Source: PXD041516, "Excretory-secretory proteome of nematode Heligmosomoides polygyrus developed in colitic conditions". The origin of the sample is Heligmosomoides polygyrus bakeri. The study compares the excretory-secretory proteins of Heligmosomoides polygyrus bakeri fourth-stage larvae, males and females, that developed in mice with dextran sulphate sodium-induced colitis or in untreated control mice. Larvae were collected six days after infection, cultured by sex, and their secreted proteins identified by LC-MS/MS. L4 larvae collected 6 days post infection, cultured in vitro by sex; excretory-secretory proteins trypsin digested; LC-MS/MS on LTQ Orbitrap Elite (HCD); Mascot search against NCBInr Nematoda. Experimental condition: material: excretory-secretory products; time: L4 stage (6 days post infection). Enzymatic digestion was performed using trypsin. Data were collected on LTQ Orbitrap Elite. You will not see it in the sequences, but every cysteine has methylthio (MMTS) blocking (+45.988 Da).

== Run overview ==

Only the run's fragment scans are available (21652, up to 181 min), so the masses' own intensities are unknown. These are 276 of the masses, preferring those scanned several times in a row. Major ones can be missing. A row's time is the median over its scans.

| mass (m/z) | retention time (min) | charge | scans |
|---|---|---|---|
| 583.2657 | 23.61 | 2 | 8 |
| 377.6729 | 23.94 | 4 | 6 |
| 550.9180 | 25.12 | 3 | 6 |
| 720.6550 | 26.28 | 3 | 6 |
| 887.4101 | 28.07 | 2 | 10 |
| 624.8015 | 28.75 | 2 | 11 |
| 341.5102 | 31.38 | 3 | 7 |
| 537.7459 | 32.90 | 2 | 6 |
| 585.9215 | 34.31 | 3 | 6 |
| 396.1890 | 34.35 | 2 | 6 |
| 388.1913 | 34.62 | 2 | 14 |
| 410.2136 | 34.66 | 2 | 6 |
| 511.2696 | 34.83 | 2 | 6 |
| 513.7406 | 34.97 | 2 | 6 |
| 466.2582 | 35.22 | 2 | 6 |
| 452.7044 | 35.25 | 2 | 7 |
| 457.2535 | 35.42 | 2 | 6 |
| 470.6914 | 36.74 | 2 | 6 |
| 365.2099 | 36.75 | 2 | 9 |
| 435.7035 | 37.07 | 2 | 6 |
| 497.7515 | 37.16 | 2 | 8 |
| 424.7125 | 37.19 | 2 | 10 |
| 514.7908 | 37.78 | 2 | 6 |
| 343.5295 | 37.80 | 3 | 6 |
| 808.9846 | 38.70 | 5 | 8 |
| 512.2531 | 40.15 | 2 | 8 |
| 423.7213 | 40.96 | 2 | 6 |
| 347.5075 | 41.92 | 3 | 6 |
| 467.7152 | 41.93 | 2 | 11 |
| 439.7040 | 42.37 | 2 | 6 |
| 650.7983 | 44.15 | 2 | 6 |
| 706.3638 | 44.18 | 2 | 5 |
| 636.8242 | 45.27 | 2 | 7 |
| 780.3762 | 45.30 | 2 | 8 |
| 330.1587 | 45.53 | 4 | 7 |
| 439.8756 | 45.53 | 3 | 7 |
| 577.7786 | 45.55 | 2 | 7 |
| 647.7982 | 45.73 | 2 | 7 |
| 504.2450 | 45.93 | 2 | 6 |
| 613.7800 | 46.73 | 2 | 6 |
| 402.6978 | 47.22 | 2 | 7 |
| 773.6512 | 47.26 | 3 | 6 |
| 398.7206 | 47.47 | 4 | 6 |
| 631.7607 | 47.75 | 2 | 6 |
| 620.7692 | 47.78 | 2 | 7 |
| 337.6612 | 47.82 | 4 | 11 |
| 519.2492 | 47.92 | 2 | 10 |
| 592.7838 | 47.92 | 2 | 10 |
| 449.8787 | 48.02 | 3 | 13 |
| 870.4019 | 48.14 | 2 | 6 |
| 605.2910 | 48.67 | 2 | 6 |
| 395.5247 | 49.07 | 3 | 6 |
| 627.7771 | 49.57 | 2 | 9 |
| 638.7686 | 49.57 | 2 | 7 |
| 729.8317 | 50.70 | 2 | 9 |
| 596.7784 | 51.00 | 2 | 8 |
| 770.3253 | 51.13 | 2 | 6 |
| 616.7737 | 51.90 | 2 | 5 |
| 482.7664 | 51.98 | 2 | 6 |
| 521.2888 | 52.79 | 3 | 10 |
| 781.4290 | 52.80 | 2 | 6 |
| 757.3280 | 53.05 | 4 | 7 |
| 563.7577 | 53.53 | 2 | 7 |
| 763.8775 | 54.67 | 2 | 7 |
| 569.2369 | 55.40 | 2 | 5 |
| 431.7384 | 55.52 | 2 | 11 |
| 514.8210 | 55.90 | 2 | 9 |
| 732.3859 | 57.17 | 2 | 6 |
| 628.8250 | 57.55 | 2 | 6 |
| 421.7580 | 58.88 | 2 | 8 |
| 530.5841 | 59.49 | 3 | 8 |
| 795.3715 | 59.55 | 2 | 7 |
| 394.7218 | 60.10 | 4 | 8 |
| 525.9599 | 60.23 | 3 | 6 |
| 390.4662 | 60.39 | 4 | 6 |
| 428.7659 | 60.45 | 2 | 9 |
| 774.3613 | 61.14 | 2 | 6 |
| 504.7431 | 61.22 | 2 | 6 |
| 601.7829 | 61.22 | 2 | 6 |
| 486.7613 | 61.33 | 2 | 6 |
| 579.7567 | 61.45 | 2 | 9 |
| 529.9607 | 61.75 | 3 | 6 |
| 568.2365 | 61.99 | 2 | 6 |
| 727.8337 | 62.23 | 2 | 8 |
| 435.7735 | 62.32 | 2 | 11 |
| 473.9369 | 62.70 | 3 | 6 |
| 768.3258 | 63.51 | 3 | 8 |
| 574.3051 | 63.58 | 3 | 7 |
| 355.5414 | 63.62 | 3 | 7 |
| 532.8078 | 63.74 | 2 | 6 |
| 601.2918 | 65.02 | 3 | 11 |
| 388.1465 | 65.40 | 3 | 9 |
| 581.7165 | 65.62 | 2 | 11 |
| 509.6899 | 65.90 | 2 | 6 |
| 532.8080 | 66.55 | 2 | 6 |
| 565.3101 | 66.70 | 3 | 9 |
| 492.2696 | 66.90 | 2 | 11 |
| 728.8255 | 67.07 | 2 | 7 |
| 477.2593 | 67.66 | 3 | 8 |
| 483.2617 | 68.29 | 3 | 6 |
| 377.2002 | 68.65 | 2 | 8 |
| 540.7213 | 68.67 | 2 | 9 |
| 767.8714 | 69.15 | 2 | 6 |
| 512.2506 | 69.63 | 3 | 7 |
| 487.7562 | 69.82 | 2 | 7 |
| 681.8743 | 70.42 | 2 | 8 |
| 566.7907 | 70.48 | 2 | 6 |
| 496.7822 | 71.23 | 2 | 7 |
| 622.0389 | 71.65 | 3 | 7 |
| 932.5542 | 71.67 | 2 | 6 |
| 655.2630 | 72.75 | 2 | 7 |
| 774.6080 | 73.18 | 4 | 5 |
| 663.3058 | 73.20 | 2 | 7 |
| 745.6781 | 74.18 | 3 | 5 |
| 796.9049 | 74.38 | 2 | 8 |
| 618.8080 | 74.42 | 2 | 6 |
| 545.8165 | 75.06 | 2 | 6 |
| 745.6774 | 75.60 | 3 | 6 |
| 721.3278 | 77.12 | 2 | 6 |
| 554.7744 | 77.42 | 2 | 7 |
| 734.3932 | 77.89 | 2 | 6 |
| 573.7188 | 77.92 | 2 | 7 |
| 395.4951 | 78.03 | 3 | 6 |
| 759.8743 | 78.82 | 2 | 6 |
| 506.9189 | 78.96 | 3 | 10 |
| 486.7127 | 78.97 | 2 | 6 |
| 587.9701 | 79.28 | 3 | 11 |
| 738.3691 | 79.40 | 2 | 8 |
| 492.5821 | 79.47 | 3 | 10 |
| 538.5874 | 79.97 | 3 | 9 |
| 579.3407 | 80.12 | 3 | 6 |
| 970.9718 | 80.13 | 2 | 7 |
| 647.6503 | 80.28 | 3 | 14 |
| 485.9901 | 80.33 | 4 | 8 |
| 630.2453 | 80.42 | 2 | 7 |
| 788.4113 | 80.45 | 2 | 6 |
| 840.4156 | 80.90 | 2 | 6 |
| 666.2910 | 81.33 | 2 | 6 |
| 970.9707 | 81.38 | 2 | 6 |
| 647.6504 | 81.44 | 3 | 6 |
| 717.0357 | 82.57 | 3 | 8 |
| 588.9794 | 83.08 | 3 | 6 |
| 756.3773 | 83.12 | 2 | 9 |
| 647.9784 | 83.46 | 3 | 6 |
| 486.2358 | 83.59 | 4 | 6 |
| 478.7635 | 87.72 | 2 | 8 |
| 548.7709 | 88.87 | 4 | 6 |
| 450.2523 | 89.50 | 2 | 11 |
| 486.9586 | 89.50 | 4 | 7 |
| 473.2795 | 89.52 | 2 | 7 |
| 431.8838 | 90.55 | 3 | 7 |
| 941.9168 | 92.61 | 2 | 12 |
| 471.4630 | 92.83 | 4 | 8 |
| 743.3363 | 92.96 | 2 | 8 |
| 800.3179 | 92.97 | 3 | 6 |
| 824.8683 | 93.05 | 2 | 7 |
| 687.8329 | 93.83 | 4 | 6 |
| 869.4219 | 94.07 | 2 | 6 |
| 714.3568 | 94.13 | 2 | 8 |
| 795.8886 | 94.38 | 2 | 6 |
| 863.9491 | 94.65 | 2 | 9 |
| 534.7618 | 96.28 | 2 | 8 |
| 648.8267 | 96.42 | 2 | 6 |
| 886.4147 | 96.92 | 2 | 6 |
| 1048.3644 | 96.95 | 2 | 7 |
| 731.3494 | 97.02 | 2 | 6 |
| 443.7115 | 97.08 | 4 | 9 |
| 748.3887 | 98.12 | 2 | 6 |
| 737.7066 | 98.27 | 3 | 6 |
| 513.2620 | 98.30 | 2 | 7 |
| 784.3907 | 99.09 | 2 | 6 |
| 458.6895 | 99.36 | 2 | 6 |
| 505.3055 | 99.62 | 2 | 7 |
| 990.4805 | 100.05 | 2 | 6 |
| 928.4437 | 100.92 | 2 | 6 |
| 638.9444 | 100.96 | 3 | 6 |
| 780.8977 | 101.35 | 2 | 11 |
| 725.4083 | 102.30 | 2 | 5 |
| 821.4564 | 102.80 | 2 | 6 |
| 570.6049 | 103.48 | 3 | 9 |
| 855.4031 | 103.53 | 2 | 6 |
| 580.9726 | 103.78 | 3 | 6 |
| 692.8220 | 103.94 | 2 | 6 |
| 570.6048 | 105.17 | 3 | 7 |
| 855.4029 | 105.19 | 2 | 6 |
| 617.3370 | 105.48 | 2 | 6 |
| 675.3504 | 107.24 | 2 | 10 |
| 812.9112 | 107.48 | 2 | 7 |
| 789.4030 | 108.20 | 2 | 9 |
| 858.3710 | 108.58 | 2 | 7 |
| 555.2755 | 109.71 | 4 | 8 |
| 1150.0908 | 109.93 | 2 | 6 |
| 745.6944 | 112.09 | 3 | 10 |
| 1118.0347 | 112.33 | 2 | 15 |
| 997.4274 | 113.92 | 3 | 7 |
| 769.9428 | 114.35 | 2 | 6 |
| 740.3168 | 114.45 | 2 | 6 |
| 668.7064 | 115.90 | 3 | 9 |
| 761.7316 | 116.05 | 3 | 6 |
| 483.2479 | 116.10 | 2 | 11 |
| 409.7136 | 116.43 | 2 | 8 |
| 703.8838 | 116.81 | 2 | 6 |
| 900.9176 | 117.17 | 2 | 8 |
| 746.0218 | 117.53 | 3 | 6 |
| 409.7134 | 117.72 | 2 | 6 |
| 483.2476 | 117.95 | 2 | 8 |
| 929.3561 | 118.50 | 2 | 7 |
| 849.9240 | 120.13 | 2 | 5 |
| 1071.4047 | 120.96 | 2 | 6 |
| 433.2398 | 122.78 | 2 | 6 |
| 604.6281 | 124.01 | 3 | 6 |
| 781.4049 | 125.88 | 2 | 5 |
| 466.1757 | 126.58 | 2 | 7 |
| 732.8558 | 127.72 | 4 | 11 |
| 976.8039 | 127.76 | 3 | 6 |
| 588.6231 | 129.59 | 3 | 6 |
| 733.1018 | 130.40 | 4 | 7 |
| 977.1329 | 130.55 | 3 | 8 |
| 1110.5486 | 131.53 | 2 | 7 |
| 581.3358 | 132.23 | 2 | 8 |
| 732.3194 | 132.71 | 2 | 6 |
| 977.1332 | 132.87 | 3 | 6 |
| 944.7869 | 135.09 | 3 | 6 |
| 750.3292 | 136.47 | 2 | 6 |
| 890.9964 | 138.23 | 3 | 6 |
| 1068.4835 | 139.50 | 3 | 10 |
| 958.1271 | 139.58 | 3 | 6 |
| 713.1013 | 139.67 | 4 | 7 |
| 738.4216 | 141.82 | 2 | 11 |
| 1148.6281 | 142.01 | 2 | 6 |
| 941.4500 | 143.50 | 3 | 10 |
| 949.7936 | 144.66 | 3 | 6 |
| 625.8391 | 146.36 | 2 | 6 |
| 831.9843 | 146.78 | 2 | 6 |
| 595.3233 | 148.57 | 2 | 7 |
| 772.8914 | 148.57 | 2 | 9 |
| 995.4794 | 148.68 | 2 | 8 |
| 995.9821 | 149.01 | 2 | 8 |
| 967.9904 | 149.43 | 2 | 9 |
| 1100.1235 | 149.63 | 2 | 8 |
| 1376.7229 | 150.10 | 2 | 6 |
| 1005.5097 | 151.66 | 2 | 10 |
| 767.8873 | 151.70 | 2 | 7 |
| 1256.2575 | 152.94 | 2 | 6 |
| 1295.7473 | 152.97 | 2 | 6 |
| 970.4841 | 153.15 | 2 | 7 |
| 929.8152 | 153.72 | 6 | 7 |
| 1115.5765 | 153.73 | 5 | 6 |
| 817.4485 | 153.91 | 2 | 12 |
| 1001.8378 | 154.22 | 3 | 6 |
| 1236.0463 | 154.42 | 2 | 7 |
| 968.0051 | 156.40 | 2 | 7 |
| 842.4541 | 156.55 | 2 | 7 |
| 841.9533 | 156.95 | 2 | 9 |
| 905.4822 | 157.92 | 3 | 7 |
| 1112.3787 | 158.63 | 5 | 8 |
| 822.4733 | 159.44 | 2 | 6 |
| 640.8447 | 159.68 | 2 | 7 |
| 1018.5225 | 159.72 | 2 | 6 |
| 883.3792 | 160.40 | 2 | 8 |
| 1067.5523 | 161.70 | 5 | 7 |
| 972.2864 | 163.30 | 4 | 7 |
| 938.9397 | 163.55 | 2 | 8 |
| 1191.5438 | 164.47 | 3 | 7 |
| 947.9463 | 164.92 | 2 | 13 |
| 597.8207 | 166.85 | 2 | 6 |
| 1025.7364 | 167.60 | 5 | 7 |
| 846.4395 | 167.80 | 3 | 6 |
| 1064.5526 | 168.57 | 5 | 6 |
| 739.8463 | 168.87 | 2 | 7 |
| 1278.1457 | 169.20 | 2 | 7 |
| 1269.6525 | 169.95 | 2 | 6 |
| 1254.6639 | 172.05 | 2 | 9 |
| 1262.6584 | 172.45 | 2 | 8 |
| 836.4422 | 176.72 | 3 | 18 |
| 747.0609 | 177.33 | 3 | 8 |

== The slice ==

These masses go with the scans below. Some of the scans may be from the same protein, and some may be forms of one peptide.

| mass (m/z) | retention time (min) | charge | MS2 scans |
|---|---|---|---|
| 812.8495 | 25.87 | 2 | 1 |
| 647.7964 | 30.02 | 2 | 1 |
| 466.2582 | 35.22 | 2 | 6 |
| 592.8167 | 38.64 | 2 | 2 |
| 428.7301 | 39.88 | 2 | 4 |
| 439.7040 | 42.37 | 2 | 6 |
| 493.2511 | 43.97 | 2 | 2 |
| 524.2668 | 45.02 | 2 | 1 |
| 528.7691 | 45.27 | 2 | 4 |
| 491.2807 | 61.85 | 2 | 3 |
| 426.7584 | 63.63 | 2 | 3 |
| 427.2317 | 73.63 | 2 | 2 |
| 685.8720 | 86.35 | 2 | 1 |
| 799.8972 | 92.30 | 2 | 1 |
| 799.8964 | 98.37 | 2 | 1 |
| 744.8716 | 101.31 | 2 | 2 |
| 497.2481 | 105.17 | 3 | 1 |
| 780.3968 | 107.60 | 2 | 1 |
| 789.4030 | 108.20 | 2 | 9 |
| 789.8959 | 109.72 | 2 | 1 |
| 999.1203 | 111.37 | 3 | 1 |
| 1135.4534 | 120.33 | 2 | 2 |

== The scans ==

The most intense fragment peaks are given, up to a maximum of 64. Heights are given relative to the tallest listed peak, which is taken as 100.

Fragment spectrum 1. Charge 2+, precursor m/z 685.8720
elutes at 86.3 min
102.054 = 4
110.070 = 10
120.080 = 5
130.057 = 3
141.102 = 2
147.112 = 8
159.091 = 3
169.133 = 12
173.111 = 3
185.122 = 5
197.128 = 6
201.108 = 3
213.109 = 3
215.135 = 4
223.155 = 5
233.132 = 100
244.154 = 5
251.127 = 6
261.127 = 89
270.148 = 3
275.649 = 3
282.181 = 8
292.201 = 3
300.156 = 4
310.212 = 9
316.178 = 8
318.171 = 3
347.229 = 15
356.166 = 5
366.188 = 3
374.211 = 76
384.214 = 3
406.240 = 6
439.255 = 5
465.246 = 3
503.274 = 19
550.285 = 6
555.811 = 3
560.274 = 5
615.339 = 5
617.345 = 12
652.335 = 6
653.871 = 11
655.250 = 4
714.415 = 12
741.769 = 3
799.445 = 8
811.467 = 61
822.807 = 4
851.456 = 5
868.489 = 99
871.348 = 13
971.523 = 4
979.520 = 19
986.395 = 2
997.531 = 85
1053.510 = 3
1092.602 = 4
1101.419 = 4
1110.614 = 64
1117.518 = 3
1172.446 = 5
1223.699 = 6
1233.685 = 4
Matches:
1. M[Oxidation]LLEGPPNGVSLK: 0.99
Matched peaks: 102.054 imm(E) | 147.112 y1 | 197.128 b2-CH4SO | 233.132 a2 | 261.127 b2 | 300.156 int LEG | 310.212 b3-CH4SO | 347.229 y3 | 374.211 b3 | 406.240 y8²⁺ | 439.255 b4-CH4SO | 465.246 int PPNGV | 555.811 y11²⁺ | 560.274 b5 | 653.871 p-CH4SO²⁺ | 714.415 y7 | 811.467 y8 | 851.456 y9-NH3 | 868.489 y9 | 979.520 y10-H2O | 997.531 y10 | 1092.602 y11-H2O | 1110.614 y11 | 1223.699 y12

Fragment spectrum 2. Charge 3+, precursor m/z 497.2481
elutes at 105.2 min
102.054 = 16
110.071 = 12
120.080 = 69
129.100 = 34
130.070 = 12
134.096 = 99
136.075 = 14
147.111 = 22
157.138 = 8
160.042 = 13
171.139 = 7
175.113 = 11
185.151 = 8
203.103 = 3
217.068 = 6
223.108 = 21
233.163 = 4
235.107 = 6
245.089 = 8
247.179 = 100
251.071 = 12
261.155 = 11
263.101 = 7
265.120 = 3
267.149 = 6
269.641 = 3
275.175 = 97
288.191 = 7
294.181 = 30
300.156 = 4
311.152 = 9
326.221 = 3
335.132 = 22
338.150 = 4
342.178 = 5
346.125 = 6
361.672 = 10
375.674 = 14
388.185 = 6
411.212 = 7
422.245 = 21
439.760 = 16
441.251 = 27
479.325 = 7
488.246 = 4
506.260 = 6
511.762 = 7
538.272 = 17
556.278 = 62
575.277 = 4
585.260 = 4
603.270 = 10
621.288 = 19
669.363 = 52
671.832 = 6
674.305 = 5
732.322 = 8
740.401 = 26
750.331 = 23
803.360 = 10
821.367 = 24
Matches:
1. FKTEDEALN[Deamidated]FFK: 0.90
Matched peaks: 102.054 imm(E) | 120.080 imm(F) | 147.111 y1 | 294.181 y2 | 300.156 int ALN[Deamidated] | 311.152 b5²⁺ | 346.125 int TED | 375.674 b6²⁺ | 441.251 y3 | 488.246 b4-H2O | 506.260 b4 | 556.278 y4 | 621.288 b5 | 669.363 y5 | 671.832 y11²⁺ | 732.322 b6-H2O | 740.401 y6 | 750.331 b6 | 803.360 b7-H2O | 821.367 b7

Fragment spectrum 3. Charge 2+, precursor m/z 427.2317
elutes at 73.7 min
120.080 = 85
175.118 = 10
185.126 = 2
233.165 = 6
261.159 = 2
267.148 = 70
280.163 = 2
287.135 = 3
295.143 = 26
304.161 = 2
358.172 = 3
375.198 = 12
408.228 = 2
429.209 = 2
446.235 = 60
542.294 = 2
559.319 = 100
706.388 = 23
Matches:
1. FFIAAER: 0.99
Matched peaks: 120.080 imm(F) | 175.118 y1 | 185.126 int IA | 233.165 int FI-CO | 261.159 int FI | 267.148 a2 | 280.163 y5²⁺ | 287.135 y2-NH3 | 295.143 b2 | 304.161 y2 | 358.172 y3-NH3 | 375.198 y3 | 408.228 b3 | 429.209 y4-NH3 | 446.235 y4 | 542.294 y5-NH3 | 559.319 y5 | 706.388 y6

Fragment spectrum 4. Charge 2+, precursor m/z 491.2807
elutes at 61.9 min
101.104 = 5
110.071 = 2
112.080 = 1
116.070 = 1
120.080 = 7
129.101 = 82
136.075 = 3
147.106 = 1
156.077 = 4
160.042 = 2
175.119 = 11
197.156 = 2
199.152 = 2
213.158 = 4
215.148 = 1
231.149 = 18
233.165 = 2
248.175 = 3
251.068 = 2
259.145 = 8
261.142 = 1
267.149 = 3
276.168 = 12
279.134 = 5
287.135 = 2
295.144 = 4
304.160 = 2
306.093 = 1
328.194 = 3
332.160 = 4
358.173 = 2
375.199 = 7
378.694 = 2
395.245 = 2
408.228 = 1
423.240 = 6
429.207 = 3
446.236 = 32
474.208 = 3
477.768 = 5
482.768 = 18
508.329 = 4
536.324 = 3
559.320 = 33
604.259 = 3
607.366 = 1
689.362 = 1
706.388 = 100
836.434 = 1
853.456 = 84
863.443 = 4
Relative to scan 3, the neutral mass is about 128.10 Da heavier. The peaks in common include scan 3's y1, y2, y3, y4, y5 and y6. Shifted by that mass: scan 3's b2 to 423.240 (b3 here), b3 to 536.324 (b4 here).
Matches:
1. KFFIAAER: 0.99
Matched peaks: 120.080 imm(F) | 175.119 y1 | 248.175 a2 | 259.145 b2-NH3 | 267.149 int FF-CO | 276.168 b2 | 287.135 y2-NH3 | 295.144 int FF | 304.160 y2 | 358.173 y3-NH3 | 375.199 y3 | 395.245 a3 | 408.228 int FFI | 423.240 b3 | 429.207 y4-NH3 | 446.236 y4 | 482.768 p-NH3²⁺ | 508.329 a4 | 536.324 b4 | 559.320 y5 | 607.366 b5 | 689.362 y6-NH3 | 706.388 y6 | 836.434 y7-NH3 | 853.456 y7

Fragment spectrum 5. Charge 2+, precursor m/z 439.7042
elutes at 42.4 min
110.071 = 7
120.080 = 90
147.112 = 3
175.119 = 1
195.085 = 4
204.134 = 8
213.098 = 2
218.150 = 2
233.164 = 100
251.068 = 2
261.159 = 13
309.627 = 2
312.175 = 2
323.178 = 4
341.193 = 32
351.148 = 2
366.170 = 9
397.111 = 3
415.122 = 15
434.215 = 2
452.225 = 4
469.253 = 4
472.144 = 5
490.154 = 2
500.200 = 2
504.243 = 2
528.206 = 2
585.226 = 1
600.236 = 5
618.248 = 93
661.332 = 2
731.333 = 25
Matches:
1. FICQHGK: 0.99
Matched peaks: 110.071 imm(H) | 120.080 imm(F) | 147.112 y1 | 204.134 y2 | 233.164 a2 | 261.159 b2 | 309.627 y5²⁺ | 341.193 y3 | 366.170 y6²⁺ | 415.122 int CQH | 452.225 y4-NH3 | 469.253 y4 | 472.144 int CQHG | 528.206 int ICQH | 618.248 y5 | 731.333 y6

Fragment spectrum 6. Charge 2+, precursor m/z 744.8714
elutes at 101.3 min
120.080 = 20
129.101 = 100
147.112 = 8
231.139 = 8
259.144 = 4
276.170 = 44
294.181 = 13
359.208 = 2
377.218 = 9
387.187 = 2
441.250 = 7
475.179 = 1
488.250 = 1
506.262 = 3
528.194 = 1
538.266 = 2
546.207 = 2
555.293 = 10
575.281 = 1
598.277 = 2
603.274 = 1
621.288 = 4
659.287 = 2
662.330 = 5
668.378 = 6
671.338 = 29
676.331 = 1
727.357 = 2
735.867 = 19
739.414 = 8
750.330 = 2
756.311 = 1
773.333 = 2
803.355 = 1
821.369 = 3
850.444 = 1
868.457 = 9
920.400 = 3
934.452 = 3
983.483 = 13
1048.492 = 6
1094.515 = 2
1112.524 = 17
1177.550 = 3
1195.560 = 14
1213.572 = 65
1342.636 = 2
Against scan 2, the neutral mass is about 0.99 Da lighter. The peaks in common include scan 2's b4, b5, b6, b7, y1, y2 and y3. Moved by the same mass, divided by the ion's charge: scan 2's y4 to 555.293, y5 to 668.378, y6 to 739.414, y11²⁺ to 671.338.
Matches:
1. FKTEDEALNFFK: 0.99
Matched peaks: 120.080 imm(F) | 129.101 y1-H2O | 147.112 y1 | 259.144 b2-NH3 | 276.170 b2 | 294.181 y2 | 359.208 b3-H2O | 377.218 b3 | 441.250 y3 | 488.250 b4-H2O | 506.262 b4 | 538.266 y4-NH3 | 555.293 y4 | 603.274 b5-H2O | 621.288 b5 | 662.330 y11-H2O²⁺ | 668.378 y5 | 671.338 y11²⁺ | 735.867 p-H2O²⁺ | 739.414 y6 | 750.330 b6 | 803.355 b7-H2O | 821.369 b7 | 850.444 y7-H2O | 868.457 y7 | 934.452 b8 | 983.483 y8 | 1048.492 b9 | 1094.515 y9-H2O | 1112.524 y9 | 1177.550 b10-H2O | 1195.560 b10 | 1213.572 y10 | 1342.636 b11

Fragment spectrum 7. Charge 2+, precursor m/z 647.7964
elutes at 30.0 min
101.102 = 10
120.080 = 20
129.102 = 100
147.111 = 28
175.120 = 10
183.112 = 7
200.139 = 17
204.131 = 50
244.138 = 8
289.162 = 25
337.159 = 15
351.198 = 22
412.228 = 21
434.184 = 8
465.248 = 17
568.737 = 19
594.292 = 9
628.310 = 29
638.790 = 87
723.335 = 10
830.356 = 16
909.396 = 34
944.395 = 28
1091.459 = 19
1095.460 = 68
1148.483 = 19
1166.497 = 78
Matches:
1. KAGEGEEENFGK: 0.99
Matched peaks: 120.080 imm(F) | 129.102 y1-H2O | 147.111 y1 | 183.112 b2-NH3 | 200.139 b2 | 204.131 y2 | 351.198 y3 | 465.248 y4 | 594.292 y5 | 638.790 p-H2O²⁺ | 723.335 y6 | 830.356 b8 | 909.396 y8 | 944.395 b9 | 1091.459 b10 | 1095.460 y10 | 1148.483 b11 | 1166.497 y11

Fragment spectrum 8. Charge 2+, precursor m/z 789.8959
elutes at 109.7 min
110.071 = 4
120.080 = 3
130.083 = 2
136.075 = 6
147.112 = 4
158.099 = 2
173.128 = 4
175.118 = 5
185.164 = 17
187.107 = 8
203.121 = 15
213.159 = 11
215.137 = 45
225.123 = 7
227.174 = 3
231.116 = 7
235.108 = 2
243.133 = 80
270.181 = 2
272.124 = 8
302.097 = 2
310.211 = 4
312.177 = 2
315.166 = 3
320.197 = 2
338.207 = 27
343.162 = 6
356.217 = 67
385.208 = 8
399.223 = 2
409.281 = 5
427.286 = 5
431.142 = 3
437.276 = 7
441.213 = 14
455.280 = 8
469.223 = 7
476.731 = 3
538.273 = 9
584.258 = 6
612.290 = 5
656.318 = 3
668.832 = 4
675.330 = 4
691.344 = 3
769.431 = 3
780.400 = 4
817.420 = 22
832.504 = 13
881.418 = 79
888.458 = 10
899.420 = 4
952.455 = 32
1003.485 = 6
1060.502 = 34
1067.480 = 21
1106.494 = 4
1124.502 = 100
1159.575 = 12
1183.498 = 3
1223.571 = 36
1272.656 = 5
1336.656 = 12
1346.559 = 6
Matches:
1. Q[Deamidated]ILVGDAPSLDM[Oxidation]FR: 0.99
Matched peaks: 120.080 imm(F) | 175.118 y1 | 185.164 int LV-CO | 213.159 int LV | 215.137 a2 | 225.123 b2-H2O | 227.174 int IL | 243.133 b2 | 270.181 int LVG | 272.124 int VGD | 338.207 b3-H2O | 343.162 int VGDA | 356.217 b3 | 385.208 int LVGD | 437.276 b4-H2O | 441.213 y7²⁺ | 469.223 y3 | 476.731 y8²⁺ | 612.290 y11²⁺ | 668.832 y12²⁺ | 817.420 y7-CH4SO | 881.418 y7 | 888.458 y8-CH4SO | 952.455 y8 | 1003.485 y9-CH4SO | 1060.502 y10-CH4SO | 1067.480 y9 | 1106.494 y10-H2O | 1124.502 y10 | 1159.575 y11-CH4SO | 1223.571 y11 | 1272.656 y12-CH4SO | 1336.656 y12

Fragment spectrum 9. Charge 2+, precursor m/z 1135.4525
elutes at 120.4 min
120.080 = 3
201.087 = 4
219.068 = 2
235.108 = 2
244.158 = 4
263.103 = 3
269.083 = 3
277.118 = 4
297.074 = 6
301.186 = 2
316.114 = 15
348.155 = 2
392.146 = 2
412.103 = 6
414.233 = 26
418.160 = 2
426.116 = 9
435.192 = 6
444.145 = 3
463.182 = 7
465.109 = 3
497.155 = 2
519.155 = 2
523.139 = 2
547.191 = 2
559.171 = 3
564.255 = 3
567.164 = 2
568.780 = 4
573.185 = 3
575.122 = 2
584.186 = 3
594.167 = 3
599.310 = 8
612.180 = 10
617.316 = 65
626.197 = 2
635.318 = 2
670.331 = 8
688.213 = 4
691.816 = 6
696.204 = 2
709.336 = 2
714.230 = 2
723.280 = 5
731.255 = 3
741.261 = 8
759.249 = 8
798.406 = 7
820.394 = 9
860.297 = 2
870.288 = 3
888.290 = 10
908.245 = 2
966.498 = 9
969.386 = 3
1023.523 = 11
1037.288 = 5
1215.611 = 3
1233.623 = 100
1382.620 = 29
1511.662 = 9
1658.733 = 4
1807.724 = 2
Matches:
1. AEDFCFECPP[Oxidation]GPAGAAGQP[Oxidation]GPK: 0.70
Matched peaks: 120.080 imm(F) | 201.087 b2 | 235.108 int DF-CO | 263.103 int DF | 277.118 int FE | 297.074 int FC | 301.186 y3 | 316.114 b3 | 392.146 int EDF | 412.103 int DFC | 414.233 y4 | 426.116 int CFE | 463.182 b4 | 559.171 int DFCF | 573.185 int FCFE | 584.186 a5 | 594.167 b5-H2O | 599.310 y6 | 612.180 b5 | 617.316 y14²⁺ | 691.816 y15²⁺ | 731.255 a6 | 759.249 b6 | 798.406 y9 | 860.297 a7 | 870.288 b7-H2O | 888.290 b7 | 966.498 y11 | 969.386 y19-NH3²⁺ | 1023.523 y12 | 1037.288 b8 | 1233.623 y14 | 1382.620 y15 | 1511.662 y16 | 1658.733 y17 | 1807.724 y18

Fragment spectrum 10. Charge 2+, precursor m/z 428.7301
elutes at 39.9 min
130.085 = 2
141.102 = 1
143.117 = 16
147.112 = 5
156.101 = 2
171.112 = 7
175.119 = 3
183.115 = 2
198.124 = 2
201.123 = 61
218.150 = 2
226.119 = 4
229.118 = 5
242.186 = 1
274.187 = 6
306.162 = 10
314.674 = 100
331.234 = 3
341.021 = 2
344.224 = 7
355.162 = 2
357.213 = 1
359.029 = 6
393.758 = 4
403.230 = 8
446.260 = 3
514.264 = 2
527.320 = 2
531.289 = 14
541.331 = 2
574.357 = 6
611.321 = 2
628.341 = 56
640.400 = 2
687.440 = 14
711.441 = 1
Matches:
1. DIPQEVR: 0.99
Matched peaks: 175.119 y1 | 198.124 int PQ-CO | 201.123 a2 | 226.119 int PQ | 229.118 b2 | 274.187 y2 | 306.162 y5-NH3²⁺ | 314.674 y5²⁺ | 355.162 int PQE | 403.230 y3 | 514.264 y4-NH3 | 531.289 y4 | 611.321 y5-NH3 | 628.341 y5

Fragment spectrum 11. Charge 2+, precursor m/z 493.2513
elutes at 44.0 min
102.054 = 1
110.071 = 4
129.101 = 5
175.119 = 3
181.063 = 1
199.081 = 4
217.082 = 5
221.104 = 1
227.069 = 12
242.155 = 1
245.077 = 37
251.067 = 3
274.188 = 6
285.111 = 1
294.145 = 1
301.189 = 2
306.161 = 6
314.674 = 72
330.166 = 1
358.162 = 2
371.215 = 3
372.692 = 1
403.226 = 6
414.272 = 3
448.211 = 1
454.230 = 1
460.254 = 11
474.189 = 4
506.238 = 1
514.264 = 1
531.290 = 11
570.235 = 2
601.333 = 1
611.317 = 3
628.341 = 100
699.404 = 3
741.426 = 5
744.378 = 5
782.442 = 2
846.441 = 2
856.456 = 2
Compared with scan 10, this peptide measures about 129.04 Da heavier. Shared peaks include that scan's y1, y2, y3, y4, y5 and y5²⁺. Moved by the same mass: scan 10's b2 to 358.162 (b3 here).
Matches:
1. EDIPQEVR: 0.99
Matched peaks: 102.054 a1 | 175.119 y1 | 217.082 a2 | 227.069 b2-H2O | 245.077 b2 | 274.188 y2 | 306.161 y5-NH3²⁺ | 314.674 y5²⁺ | 330.166 a3 | 358.162 b3 | 371.215 y6²⁺ | 403.226 y3 | 454.230 int DIPQ | 514.264 y4-NH3 | 531.290 y4 | 611.317 y5-NH3 | 628.341 y5 | 741.426 y6 | 856.456 y7

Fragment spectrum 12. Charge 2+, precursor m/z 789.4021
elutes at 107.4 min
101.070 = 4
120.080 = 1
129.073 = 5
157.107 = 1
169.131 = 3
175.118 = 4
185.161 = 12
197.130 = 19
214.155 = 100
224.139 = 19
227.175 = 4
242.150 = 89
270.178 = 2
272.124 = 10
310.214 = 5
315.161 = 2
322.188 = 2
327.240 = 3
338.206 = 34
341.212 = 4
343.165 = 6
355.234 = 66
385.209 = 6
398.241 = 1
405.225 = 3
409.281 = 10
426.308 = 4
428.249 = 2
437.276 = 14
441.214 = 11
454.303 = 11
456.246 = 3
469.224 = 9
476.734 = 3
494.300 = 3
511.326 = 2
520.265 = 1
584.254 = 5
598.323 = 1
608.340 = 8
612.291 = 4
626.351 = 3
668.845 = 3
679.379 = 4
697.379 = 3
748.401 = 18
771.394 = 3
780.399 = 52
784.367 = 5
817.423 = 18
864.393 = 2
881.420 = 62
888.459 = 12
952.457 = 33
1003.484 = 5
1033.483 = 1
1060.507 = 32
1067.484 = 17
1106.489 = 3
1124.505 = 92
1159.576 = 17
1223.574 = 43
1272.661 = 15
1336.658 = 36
Against scan 8, this peptide measures about 0.99 Da lighter. The peaks in common include scan 8's y7²⁺, y8, y8²⁺, y9, y10, y11, y11²⁺ and y12. Shifted by that mass: that scan's b2 to 242.150, b3 to 355.234.
Matches:
1. QILVGDAPSLDM[Oxidation]FR: 0.99
Matched peaks: 101.070 a1 | 120.080 imm(F) | 157.107 y1-H2O | 175.118 y1 | 214.155 a2 | 224.139 b2-H2O | 227.175 int IL | 242.150 b2 | 272.124 int VGD | 322.188 y2 | 327.240 a3 | 338.206 b3-NH3 | 355.234 b3 | 385.209 int LVGD | 405.225 y3-CH4SO | 426.308 a4 | 437.276 b4-NH3 | 441.214 y7²⁺ | 454.303 b4 | 469.224 y3 | 476.734 y8²⁺ | 494.300 b5-NH3 | 511.326 b5 | 584.254 y4 | 608.340 b6-H2O | 612.291 y11²⁺ | 626.351 b6 | 679.379 b7-H2O | 780.399 p-H2O²⁺ | 784.367 y6 | 817.423 y7-CH4SO | 864.393 y7-NH3 | 881.420 y7 | 888.459 y8-CH4SO | 952.457 y8 | 1003.484 y9-CH4SO | 1060.507 y10-CH4SO | 1067.484 y9 | 1106.489 y10-H2O | 1124.505 y10 | 1159.576 y11-CH4SO | 1223.574 y11 | 1272.661 y12-CH4SO | 1336.658 y12

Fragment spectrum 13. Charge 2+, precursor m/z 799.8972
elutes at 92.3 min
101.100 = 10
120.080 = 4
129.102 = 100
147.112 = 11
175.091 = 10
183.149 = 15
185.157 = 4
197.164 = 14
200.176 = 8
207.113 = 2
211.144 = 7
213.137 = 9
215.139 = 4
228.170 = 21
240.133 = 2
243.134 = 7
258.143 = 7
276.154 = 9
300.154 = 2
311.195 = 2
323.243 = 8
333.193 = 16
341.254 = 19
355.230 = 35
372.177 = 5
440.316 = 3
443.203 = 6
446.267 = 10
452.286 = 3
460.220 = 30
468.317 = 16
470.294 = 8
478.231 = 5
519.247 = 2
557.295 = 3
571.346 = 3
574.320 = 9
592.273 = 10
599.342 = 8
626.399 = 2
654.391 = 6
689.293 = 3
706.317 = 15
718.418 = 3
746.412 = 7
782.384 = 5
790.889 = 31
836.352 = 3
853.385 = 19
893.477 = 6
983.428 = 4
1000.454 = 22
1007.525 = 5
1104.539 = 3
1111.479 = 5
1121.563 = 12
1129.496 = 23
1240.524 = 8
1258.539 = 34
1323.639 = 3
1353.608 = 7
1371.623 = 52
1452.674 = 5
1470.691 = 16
Matches:
1. KVIEEFFNNW[Oxidation]EK: 0.90
Matched peaks: 120.080 imm(F) | 129.102 y1-H2O | 147.112 y1 | 200.176 a2 | 211.144 b2-NH3 | 215.139 int IE-CO | 228.170 b2 | 243.134 int IE | 258.143 y2-H2O | 276.154 y2 | 323.243 b3-H2O | 341.254 b3 | 372.177 int IEE | 452.286 b4-H2O | 460.220 y3-H2O | 470.294 b4 | 478.231 y3 | 519.247 int IEEF | 571.346 a5 | 592.273 y4 | 599.342 b5 | 689.293 y5-NH3 | 706.317 y5 | 718.418 a6 | 746.412 b6 | 790.889 p-H2O²⁺ | 836.352 y6-NH3 | 853.385 y6 | 893.477 b7 | 983.428 y7-NH3 | 1000.454 y7 | 1007.525 b8 | 1104.539 b9-NH3 | 1111.479 y8-H2O | 1121.563 b9 | 1129.496 y8 | 1240.524 y9-H2O | 1258.539 y9 | 1323.639 b10 | 1353.608 y10-H2O | 1371.623 y10 | 1452.674 b11 | 1470.691 y11

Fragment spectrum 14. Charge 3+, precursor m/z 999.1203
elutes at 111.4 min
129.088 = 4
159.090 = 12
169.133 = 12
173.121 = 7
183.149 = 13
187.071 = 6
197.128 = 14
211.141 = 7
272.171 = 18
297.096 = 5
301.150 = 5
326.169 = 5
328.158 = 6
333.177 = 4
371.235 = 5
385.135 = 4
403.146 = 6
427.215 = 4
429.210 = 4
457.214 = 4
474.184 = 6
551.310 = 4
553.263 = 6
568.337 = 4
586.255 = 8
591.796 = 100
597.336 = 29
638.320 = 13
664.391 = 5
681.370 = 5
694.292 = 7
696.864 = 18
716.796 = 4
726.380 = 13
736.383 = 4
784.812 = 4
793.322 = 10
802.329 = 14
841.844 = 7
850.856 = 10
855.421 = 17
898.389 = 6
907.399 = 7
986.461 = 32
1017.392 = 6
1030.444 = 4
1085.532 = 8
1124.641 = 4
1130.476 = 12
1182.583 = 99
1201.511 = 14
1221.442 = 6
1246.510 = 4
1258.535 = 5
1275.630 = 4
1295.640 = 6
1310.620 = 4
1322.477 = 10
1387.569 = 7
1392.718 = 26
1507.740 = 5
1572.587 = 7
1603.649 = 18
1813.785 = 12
Matches:
1. GNWGDDKDELAGETDPLPVMEEPEVPR: 0.90
Matched peaks: 159.090 imm(W) | 169.133 int PV-CO | 187.071 int GE | 197.128 int PV | 272.171 y2 | 326.169 int DPL | 403.146 int GETD | 457.214 int PVME | 474.184 int DDKD | 586.255 int PVMEE | 591.796 y10²⁺ | 597.336 y5 | 694.292 b13²⁺ | 696.864 y12²⁺ | 726.380 y6 | 793.322 b15-H2O²⁺ | 802.329 b15²⁺ | 841.844 b16-H2O²⁺ | 850.856 b16²⁺ | 855.421 y7 | 898.389 b17-H2O²⁺ | 907.399 b17²⁺ | 986.461 y8 | 1017.392 b9 | 1085.532 y9 | 1130.476 b10 | 1182.583 y10 | 1201.511 b11 | 1258.535 b12 | 1310.620 y24-H2O²⁺ | 1387.569 b13 | 1392.718 y12 | 1507.740 y13 | 1603.649 b15 | 1813.785 b17

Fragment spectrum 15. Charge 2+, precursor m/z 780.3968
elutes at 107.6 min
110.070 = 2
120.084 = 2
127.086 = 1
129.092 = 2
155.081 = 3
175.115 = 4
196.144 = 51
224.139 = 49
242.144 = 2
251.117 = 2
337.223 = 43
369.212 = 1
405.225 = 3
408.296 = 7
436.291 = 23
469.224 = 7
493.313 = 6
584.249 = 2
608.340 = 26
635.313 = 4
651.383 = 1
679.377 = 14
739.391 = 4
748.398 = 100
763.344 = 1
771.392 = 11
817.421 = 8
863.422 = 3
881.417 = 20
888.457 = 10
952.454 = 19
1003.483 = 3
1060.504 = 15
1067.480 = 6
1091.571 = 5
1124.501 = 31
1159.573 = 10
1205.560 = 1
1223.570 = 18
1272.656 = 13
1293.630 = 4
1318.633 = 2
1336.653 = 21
Matches: not identified

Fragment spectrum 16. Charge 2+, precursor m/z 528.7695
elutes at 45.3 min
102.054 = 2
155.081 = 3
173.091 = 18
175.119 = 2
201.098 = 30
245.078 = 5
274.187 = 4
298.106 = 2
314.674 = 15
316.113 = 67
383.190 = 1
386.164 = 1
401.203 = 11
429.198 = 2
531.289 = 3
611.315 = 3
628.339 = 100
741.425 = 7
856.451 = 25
Relative to scan 11, the neutral mass is about 71.04 Da heavier. The peaks in common include scan 11's y1, y2, y4, y5, y5²⁺, y6 and y7. Shifted by that mass: scan 11's b2 to 316.113 (b3 here), b3 to 429.198 (b4 here).
Matches:
1. AEDIPQEVR: 0.99
Matched peaks: 102.054 imm(E) | 173.091 a2 | 175.119 y1 | 245.078 int ED | 274.187 y2 | 298.106 b3-H2O | 314.674 y5²⁺ | 316.113 b3 | 401.203 a4 | 429.198 b4 | 531.289 y4 | 611.315 y5-NH3 | 628.339 y5 | 741.425 y6 | 856.451 y7

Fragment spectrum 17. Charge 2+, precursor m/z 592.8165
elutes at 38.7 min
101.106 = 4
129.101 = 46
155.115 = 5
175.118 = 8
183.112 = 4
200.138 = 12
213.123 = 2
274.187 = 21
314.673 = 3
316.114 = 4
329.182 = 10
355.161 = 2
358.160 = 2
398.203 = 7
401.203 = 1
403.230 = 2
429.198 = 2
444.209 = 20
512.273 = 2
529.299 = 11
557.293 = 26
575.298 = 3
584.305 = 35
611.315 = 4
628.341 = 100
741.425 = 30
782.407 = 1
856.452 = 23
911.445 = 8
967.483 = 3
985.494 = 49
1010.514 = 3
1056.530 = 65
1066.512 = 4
Compared with scan 16, this peptide measures about 128.09 Da heavier. Shared peaks include scan 16's y1, y2, y5, y5²⁺, y6 and y7. Shifted by that mass: that scan's b3 to 444.209 (b4 here), b4 to 557.293 (b5 here).
Matches:
1. KAEDIPQEVR: 0.99
Matched peaks: 101.106 a1 | 175.118 y1 | 183.112 b2-NH3 | 200.138 b2 | 274.187 y2 | 314.673 y5²⁺ | 316.114 int AED | 329.182 b3 | 355.161 int PQE | 358.160 int EDI | 403.230 y3 | 429.198 int AEDI | 444.209 b4 | 529.299 a5 | 557.293 b5 | 584.305 p-NH3²⁺ | 611.315 y5-NH3 | 628.341 y5 | 741.425 y6 | 782.407 b7 | 856.452 y7 | 911.445 b8 | 967.483 y8-H2O | 985.494 y8 | 1010.514 b9 | 1056.530 y9

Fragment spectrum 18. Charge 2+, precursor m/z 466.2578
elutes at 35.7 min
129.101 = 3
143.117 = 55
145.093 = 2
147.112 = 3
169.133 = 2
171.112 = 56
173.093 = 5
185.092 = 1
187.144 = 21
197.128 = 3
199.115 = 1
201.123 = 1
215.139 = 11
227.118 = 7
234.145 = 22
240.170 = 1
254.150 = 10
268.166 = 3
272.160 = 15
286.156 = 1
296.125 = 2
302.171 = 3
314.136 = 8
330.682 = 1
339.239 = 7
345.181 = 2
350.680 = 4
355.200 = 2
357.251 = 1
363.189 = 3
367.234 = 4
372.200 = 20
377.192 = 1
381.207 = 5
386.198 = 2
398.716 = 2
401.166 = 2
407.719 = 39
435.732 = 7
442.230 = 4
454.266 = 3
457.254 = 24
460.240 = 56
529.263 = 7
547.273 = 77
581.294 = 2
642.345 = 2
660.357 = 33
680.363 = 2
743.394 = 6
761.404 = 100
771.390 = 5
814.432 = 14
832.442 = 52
Matches:
1. VATLSPESK: 0.99
Matched peaks: 129.101 y1-H2O | 143.117 a2 | 147.112 y1 | 171.112 b2 | 173.093 int AT | 185.092 int SP | 187.144 int TL-CO | 197.128 int TL-H2O | 201.123 int LS | 215.139 int TL | 234.145 y2 | 254.150 b3-H2O | 272.160 b3 | 296.125 int SPE-H2O | 302.171 int TLS | 314.136 int SPE | 330.682 y6²⁺ | 363.189 y3 | 367.234 b4-H2O | 372.200 y7-H2O²⁺ | 381.207 y7²⁺ | 401.166 int SPES | 407.719 y8-H2O²⁺ | 442.230 y4-H2O | 454.266 b5-H2O | 457.254 p-H2O²⁺ | 460.240 y4 | 529.263 y5-H2O | 547.273 y5 | 642.345 y6-H2O | 660.357 y6 | 680.363 b7-H2O | 743.394 y7-H2O | 761.404 y7 | 814.432 y8-H2O | 832.442 y8

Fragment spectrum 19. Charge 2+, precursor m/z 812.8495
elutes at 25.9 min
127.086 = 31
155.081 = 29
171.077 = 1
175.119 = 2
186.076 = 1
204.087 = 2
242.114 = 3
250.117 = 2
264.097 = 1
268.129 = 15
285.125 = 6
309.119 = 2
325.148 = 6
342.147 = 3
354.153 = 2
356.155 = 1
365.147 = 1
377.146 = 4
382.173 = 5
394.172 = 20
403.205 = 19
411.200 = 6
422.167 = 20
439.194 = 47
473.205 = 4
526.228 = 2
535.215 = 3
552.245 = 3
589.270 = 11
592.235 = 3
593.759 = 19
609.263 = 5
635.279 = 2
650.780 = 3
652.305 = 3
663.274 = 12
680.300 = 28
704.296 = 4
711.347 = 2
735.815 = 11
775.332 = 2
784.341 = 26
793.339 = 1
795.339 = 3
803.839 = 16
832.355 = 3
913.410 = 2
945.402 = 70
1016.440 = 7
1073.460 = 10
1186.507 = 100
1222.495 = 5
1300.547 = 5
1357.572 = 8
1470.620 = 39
Matches:
1. GPP[Oxidation]GNP[Oxidation]GAP[Oxidation]GADADGGNR: 0.75
Matched peaks: 127.086 a2 | 155.081 b2 | 171.077 int P[Oxidation]G | 175.119 y1 | 242.114 int P[Oxidation]GA | 250.117 b3-H2O | 268.129 b3 | 325.148 b4 | 356.155 int NP[Oxidation]GA | 382.173 int PP[Oxidation]GN | 403.205 y4 | 411.200 a5 | 422.167 b5-NH3 | 439.194 b5 | 473.205 y10²⁺ | 526.228 int P[Oxidation]GNP[Oxidation]GA | 535.215 b6-NH3 | 552.245 b6 | 589.270 y6 | 592.235 b7-NH3 | 593.759 y13²⁺ | 609.263 b7 | 650.780 y14²⁺ | 652.305 a8 | 663.274 b8-NH3 | 680.300 b8 | 704.296 y7 | 735.815 y16²⁺ | 775.332 y8 | 784.341 y17²⁺ | 803.839 p-H2O²⁺ | 832.355 y9 | 945.402 y10 | 1016.440 y11 | 1073.460 y12 | 1186.507 y13 | 1222.495 b14 | 1300.547 y14 | 1357.572 y15 | 1470.620 y16

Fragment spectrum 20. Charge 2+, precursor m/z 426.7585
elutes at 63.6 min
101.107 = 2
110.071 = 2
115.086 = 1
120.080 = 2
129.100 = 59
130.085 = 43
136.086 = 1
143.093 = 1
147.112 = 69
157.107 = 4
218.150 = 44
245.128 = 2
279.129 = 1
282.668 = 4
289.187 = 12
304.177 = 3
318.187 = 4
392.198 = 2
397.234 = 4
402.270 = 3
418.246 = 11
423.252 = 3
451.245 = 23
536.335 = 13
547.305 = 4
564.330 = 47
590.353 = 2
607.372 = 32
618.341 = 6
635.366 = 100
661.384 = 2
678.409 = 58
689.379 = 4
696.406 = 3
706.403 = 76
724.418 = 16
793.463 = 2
Matches:
1. RFFLAAK: 0.99
Matched peaks: 101.107 imm(K) | 120.080 imm(F) | 130.085 y1-NH3 | 147.112 y1 | 218.150 y2 | 282.668 b4²⁺ | 289.187 y3 | 304.177 b2 | 318.187 b5²⁺ | 402.270 y4 | 418.246 p-NH3²⁺ | 423.252 a3 | 451.245 b3 | 536.335 a4 | 547.305 b4-NH3 | 564.330 b4 | 607.372 a5 | 618.341 b5-NH3 | 635.366 b5 | 678.409 a6 | 689.379 b6-NH3 | 696.406 y6 | 706.403 b6

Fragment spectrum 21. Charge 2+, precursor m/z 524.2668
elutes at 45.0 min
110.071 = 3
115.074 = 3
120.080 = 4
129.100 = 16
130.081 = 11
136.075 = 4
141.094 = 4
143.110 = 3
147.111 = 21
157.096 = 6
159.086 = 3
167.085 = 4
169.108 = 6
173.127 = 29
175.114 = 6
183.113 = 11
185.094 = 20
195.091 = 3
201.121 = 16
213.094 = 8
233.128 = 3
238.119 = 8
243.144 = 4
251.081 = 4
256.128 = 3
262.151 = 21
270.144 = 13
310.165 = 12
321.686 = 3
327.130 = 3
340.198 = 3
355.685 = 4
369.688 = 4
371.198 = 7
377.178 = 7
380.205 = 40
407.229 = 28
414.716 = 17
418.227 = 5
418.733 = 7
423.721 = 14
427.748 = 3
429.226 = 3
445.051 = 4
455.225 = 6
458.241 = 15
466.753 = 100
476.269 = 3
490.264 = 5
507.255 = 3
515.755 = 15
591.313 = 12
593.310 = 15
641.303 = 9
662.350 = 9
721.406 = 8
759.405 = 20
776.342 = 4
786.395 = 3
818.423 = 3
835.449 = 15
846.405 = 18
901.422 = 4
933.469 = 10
Matches:
1. DPNKWPYK: 0.99
Matched peaks: 136.075 imm(Y) | 147.111 y1 | 185.094 a2 | 243.144 int NK | 327.130 b3 | 340.198 int PNK | 407.229 y3 | 418.227 y6²⁺ | 429.226 int NKW | 455.225 b4 | 458.241 y7-NH3²⁺ | 466.753 y7²⁺ | 515.755 p-NH3²⁺ | 593.310 y4 | 641.303 b5 | 721.406 y5 | 786.395 int PNKWPY | 818.423 y6-NH3 | 835.449 y6 | 901.422 b7

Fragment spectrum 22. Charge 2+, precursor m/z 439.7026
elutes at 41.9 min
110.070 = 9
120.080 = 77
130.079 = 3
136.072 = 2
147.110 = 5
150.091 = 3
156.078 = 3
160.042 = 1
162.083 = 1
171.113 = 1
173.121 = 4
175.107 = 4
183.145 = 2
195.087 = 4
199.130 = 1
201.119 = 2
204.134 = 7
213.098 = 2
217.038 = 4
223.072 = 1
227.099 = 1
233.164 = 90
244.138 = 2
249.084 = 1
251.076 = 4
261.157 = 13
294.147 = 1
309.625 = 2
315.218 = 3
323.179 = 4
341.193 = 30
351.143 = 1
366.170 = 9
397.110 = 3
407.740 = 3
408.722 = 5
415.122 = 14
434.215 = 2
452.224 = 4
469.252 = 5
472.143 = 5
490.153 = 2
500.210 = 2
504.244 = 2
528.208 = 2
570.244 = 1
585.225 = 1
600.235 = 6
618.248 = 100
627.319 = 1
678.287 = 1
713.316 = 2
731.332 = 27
Same precursor as scan 5 and at about the same time. The peaks in common include that scan's b2, y2, y3, y4, y5, y5²⁺, y6 and y6²⁺.
Matches:
1. FICQHGK: 0.99
Matched peaks: 110.070 imm(H) | 120.080 imm(F) | 195.087 int HG | 204.134 y2 | 233.164 a2 | 261.157 b2 | 309.625 y5²⁺ | 341.193 y3 | 366.170 y6²⁺ | 415.122 int CQH | 452.224 y4-NH3 | 469.252 y4 | 472.143 int CQHG | 528.208 int ICQH | 618.248 y5 | 731.332 y6

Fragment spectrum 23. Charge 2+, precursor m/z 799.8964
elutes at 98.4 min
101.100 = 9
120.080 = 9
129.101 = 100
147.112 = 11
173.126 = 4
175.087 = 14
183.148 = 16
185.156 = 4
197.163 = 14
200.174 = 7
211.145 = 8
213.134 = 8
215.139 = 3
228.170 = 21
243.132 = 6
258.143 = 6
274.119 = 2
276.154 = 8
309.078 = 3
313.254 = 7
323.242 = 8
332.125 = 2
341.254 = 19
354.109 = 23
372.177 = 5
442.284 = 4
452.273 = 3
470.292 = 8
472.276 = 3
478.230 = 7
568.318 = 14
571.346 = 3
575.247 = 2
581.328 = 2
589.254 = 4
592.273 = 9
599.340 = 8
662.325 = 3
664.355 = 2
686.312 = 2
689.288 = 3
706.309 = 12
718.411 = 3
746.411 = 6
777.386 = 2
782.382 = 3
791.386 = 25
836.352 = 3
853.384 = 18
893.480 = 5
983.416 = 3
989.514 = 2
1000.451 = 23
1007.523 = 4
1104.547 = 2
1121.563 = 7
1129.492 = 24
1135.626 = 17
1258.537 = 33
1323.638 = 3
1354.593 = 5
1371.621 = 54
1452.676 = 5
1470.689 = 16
Same precursor as scan 13, but 6 min later. The peaks in common include that scan's y4, y5, y6, y7, y8, y9, y10 and y11.
Matches:
1. KVIEEFFNNW[Oxidation]EK: 0.90
Matched peaks: 120.080 imm(F) | 129.101 y1-H2O | 147.112 y1 | 200.174 a2 | 211.145 b2-NH3 | 215.139 int IE-CO | 228.170 b2 | 243.132 int IE | 258.143 y2-H2O | 276.154 y2 | 323.242 b3-H2O | 332.125 int W[Oxidation]E | 341.254 b3 | 372.177 int IEE | 470.292 b4 | 478.230 y3 | 571.346 a5 | 575.247 y4-NH3 | 581.328 b5-H2O | 592.273 y4 | 599.340 b5 | 662.325 b10²⁺ | 686.312 y10²⁺ | 689.288 y5-NH3 | 706.309 y5 | 718.411 a6 | 746.411 b6 | 791.386 p-NH3²⁺ | 836.352 y6-NH3 | 853.384 y6 | 893.480 b7 | 983.416 y7-NH3 | 989.514 b8-H2O | 1000.451 y7 | 1007.523 b8 | 1104.547 b9-NH3 | 1121.563 b9 | 1129.492 y8 | 1258.537 y9 | 1323.638 b10 | 1354.593 y10-NH3 | 1371.621 y10 | 1452.676 b11 | 1470.689 y11

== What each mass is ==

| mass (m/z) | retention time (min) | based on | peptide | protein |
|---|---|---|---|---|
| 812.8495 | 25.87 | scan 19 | GPP[Oxidation]GNP[Oxidation]GAP[Oxidation]GADADGGNR (uncertain) | a variant or close relative of Col_cuticle_N domain-containing protein (A0A183GDS4), if the peptide is right |
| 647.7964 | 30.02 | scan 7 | KAGEGEEENFGK | HABP4_PAI-RBP1 domain-containing protein (A0A183FR14) |
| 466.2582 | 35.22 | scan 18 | VATLSPESK | Fatty-acid and retinol-binding protein 1 (Q962H2) |
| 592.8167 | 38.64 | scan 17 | KAEDIPQEVR | Fatty-acid and retinol-binding protein 1 (Q962H2) |
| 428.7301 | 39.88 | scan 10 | DIPQEVR | Fatty-acid and retinol-binding protein 1 (Q962H2) |
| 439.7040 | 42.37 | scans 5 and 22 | FICQHGK | Sushi domain-containing protein (A0A183F730) |
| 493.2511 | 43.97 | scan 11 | EDIPQEVR | Fatty-acid and retinol-binding protein 1 (Q962H2) |
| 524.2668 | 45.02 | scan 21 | DPNKWPYK | Sushi domain-containing protein (A0A183F730) |
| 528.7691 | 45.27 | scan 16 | AEDIPQEVR | Fatty-acid and retinol-binding protein 1 (Q962H2) |
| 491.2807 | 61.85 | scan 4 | KFFIAAER | Sushi domain-containing protein (A0A183F730) |
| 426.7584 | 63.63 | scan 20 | RFFLAAK | Sushi domain-containing protein (A0A183F730) |
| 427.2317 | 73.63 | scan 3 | FFIAAER | Sushi domain-containing protein (A0A183F730) |
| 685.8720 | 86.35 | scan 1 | M[Oxidation]LLEGPPNGVSLK | Sushi domain-containing protein (A0A183F730) |
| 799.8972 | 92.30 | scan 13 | KVIEEFFNNW[Oxidation]EK | Fatty-acid and retinol-binding protein 1 (Q962H2) |
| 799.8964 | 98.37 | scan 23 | KVIEEFFNNW[Oxidation]EK | Fatty-acid and retinol-binding protein 1 (Q962H2) |
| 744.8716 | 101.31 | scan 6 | FKTEDEALNFFK | Fatty-acid and retinol-binding protein 1 (Q962H2) |
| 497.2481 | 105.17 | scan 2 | FKTEDEALN[Deamidated]FFK | Fatty-acid and retinol-binding protein 1 (Q962H2) |
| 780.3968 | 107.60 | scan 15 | unknown | - |
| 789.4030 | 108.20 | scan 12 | QILVGDAPSLDM[Oxidation]FR | Fatty-acid and retinol-binding protein 1 (Q962H2) |
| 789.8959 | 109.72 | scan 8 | Q[Deamidated]ILVGDAPSLDM[Oxidation]FR | Fatty-acid and retinol-binding protein 1 (Q962H2) |
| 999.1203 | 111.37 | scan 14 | GNWGDDKDELAGETDPLPVMEEPEVPR | HABP4_PAI-RBP1 domain-containing protein (A0A183FR14) |
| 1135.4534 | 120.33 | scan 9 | AEDFCFECPP[Oxidation]GPAGAAGQP[Oxidation]GPK (uncertain) | Col_cuticle_N domain-containing protein (A0A183GDS4), if the peptide is right |

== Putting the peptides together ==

- Scans 1, 3, 4, 5, 20, 21 and 22: 6 peptides of Sushi domain-containing protein (HPBE_LOCUS1973, A0A183F730). These scans cover residues 1-13, 69-75, 143-150 and 179-193 of its 206 residues.
- Scans 2, 6, 8, 10, 11, 12, 13, 16, 17, 18 and 23: 8 peptides of Fatty-acid and retinol-binding protein 1 (Q962H2). These scans cover residues 21-30, 50-73, 94-102 and 118-131 of its 170 residues.
- Scans 7 and 14: 2 peptides of HABP4_PAI-RBP1 domain-containing protein (A0A183FR14). These scans cover residues 109-135 and 174-185 of its 318 residues.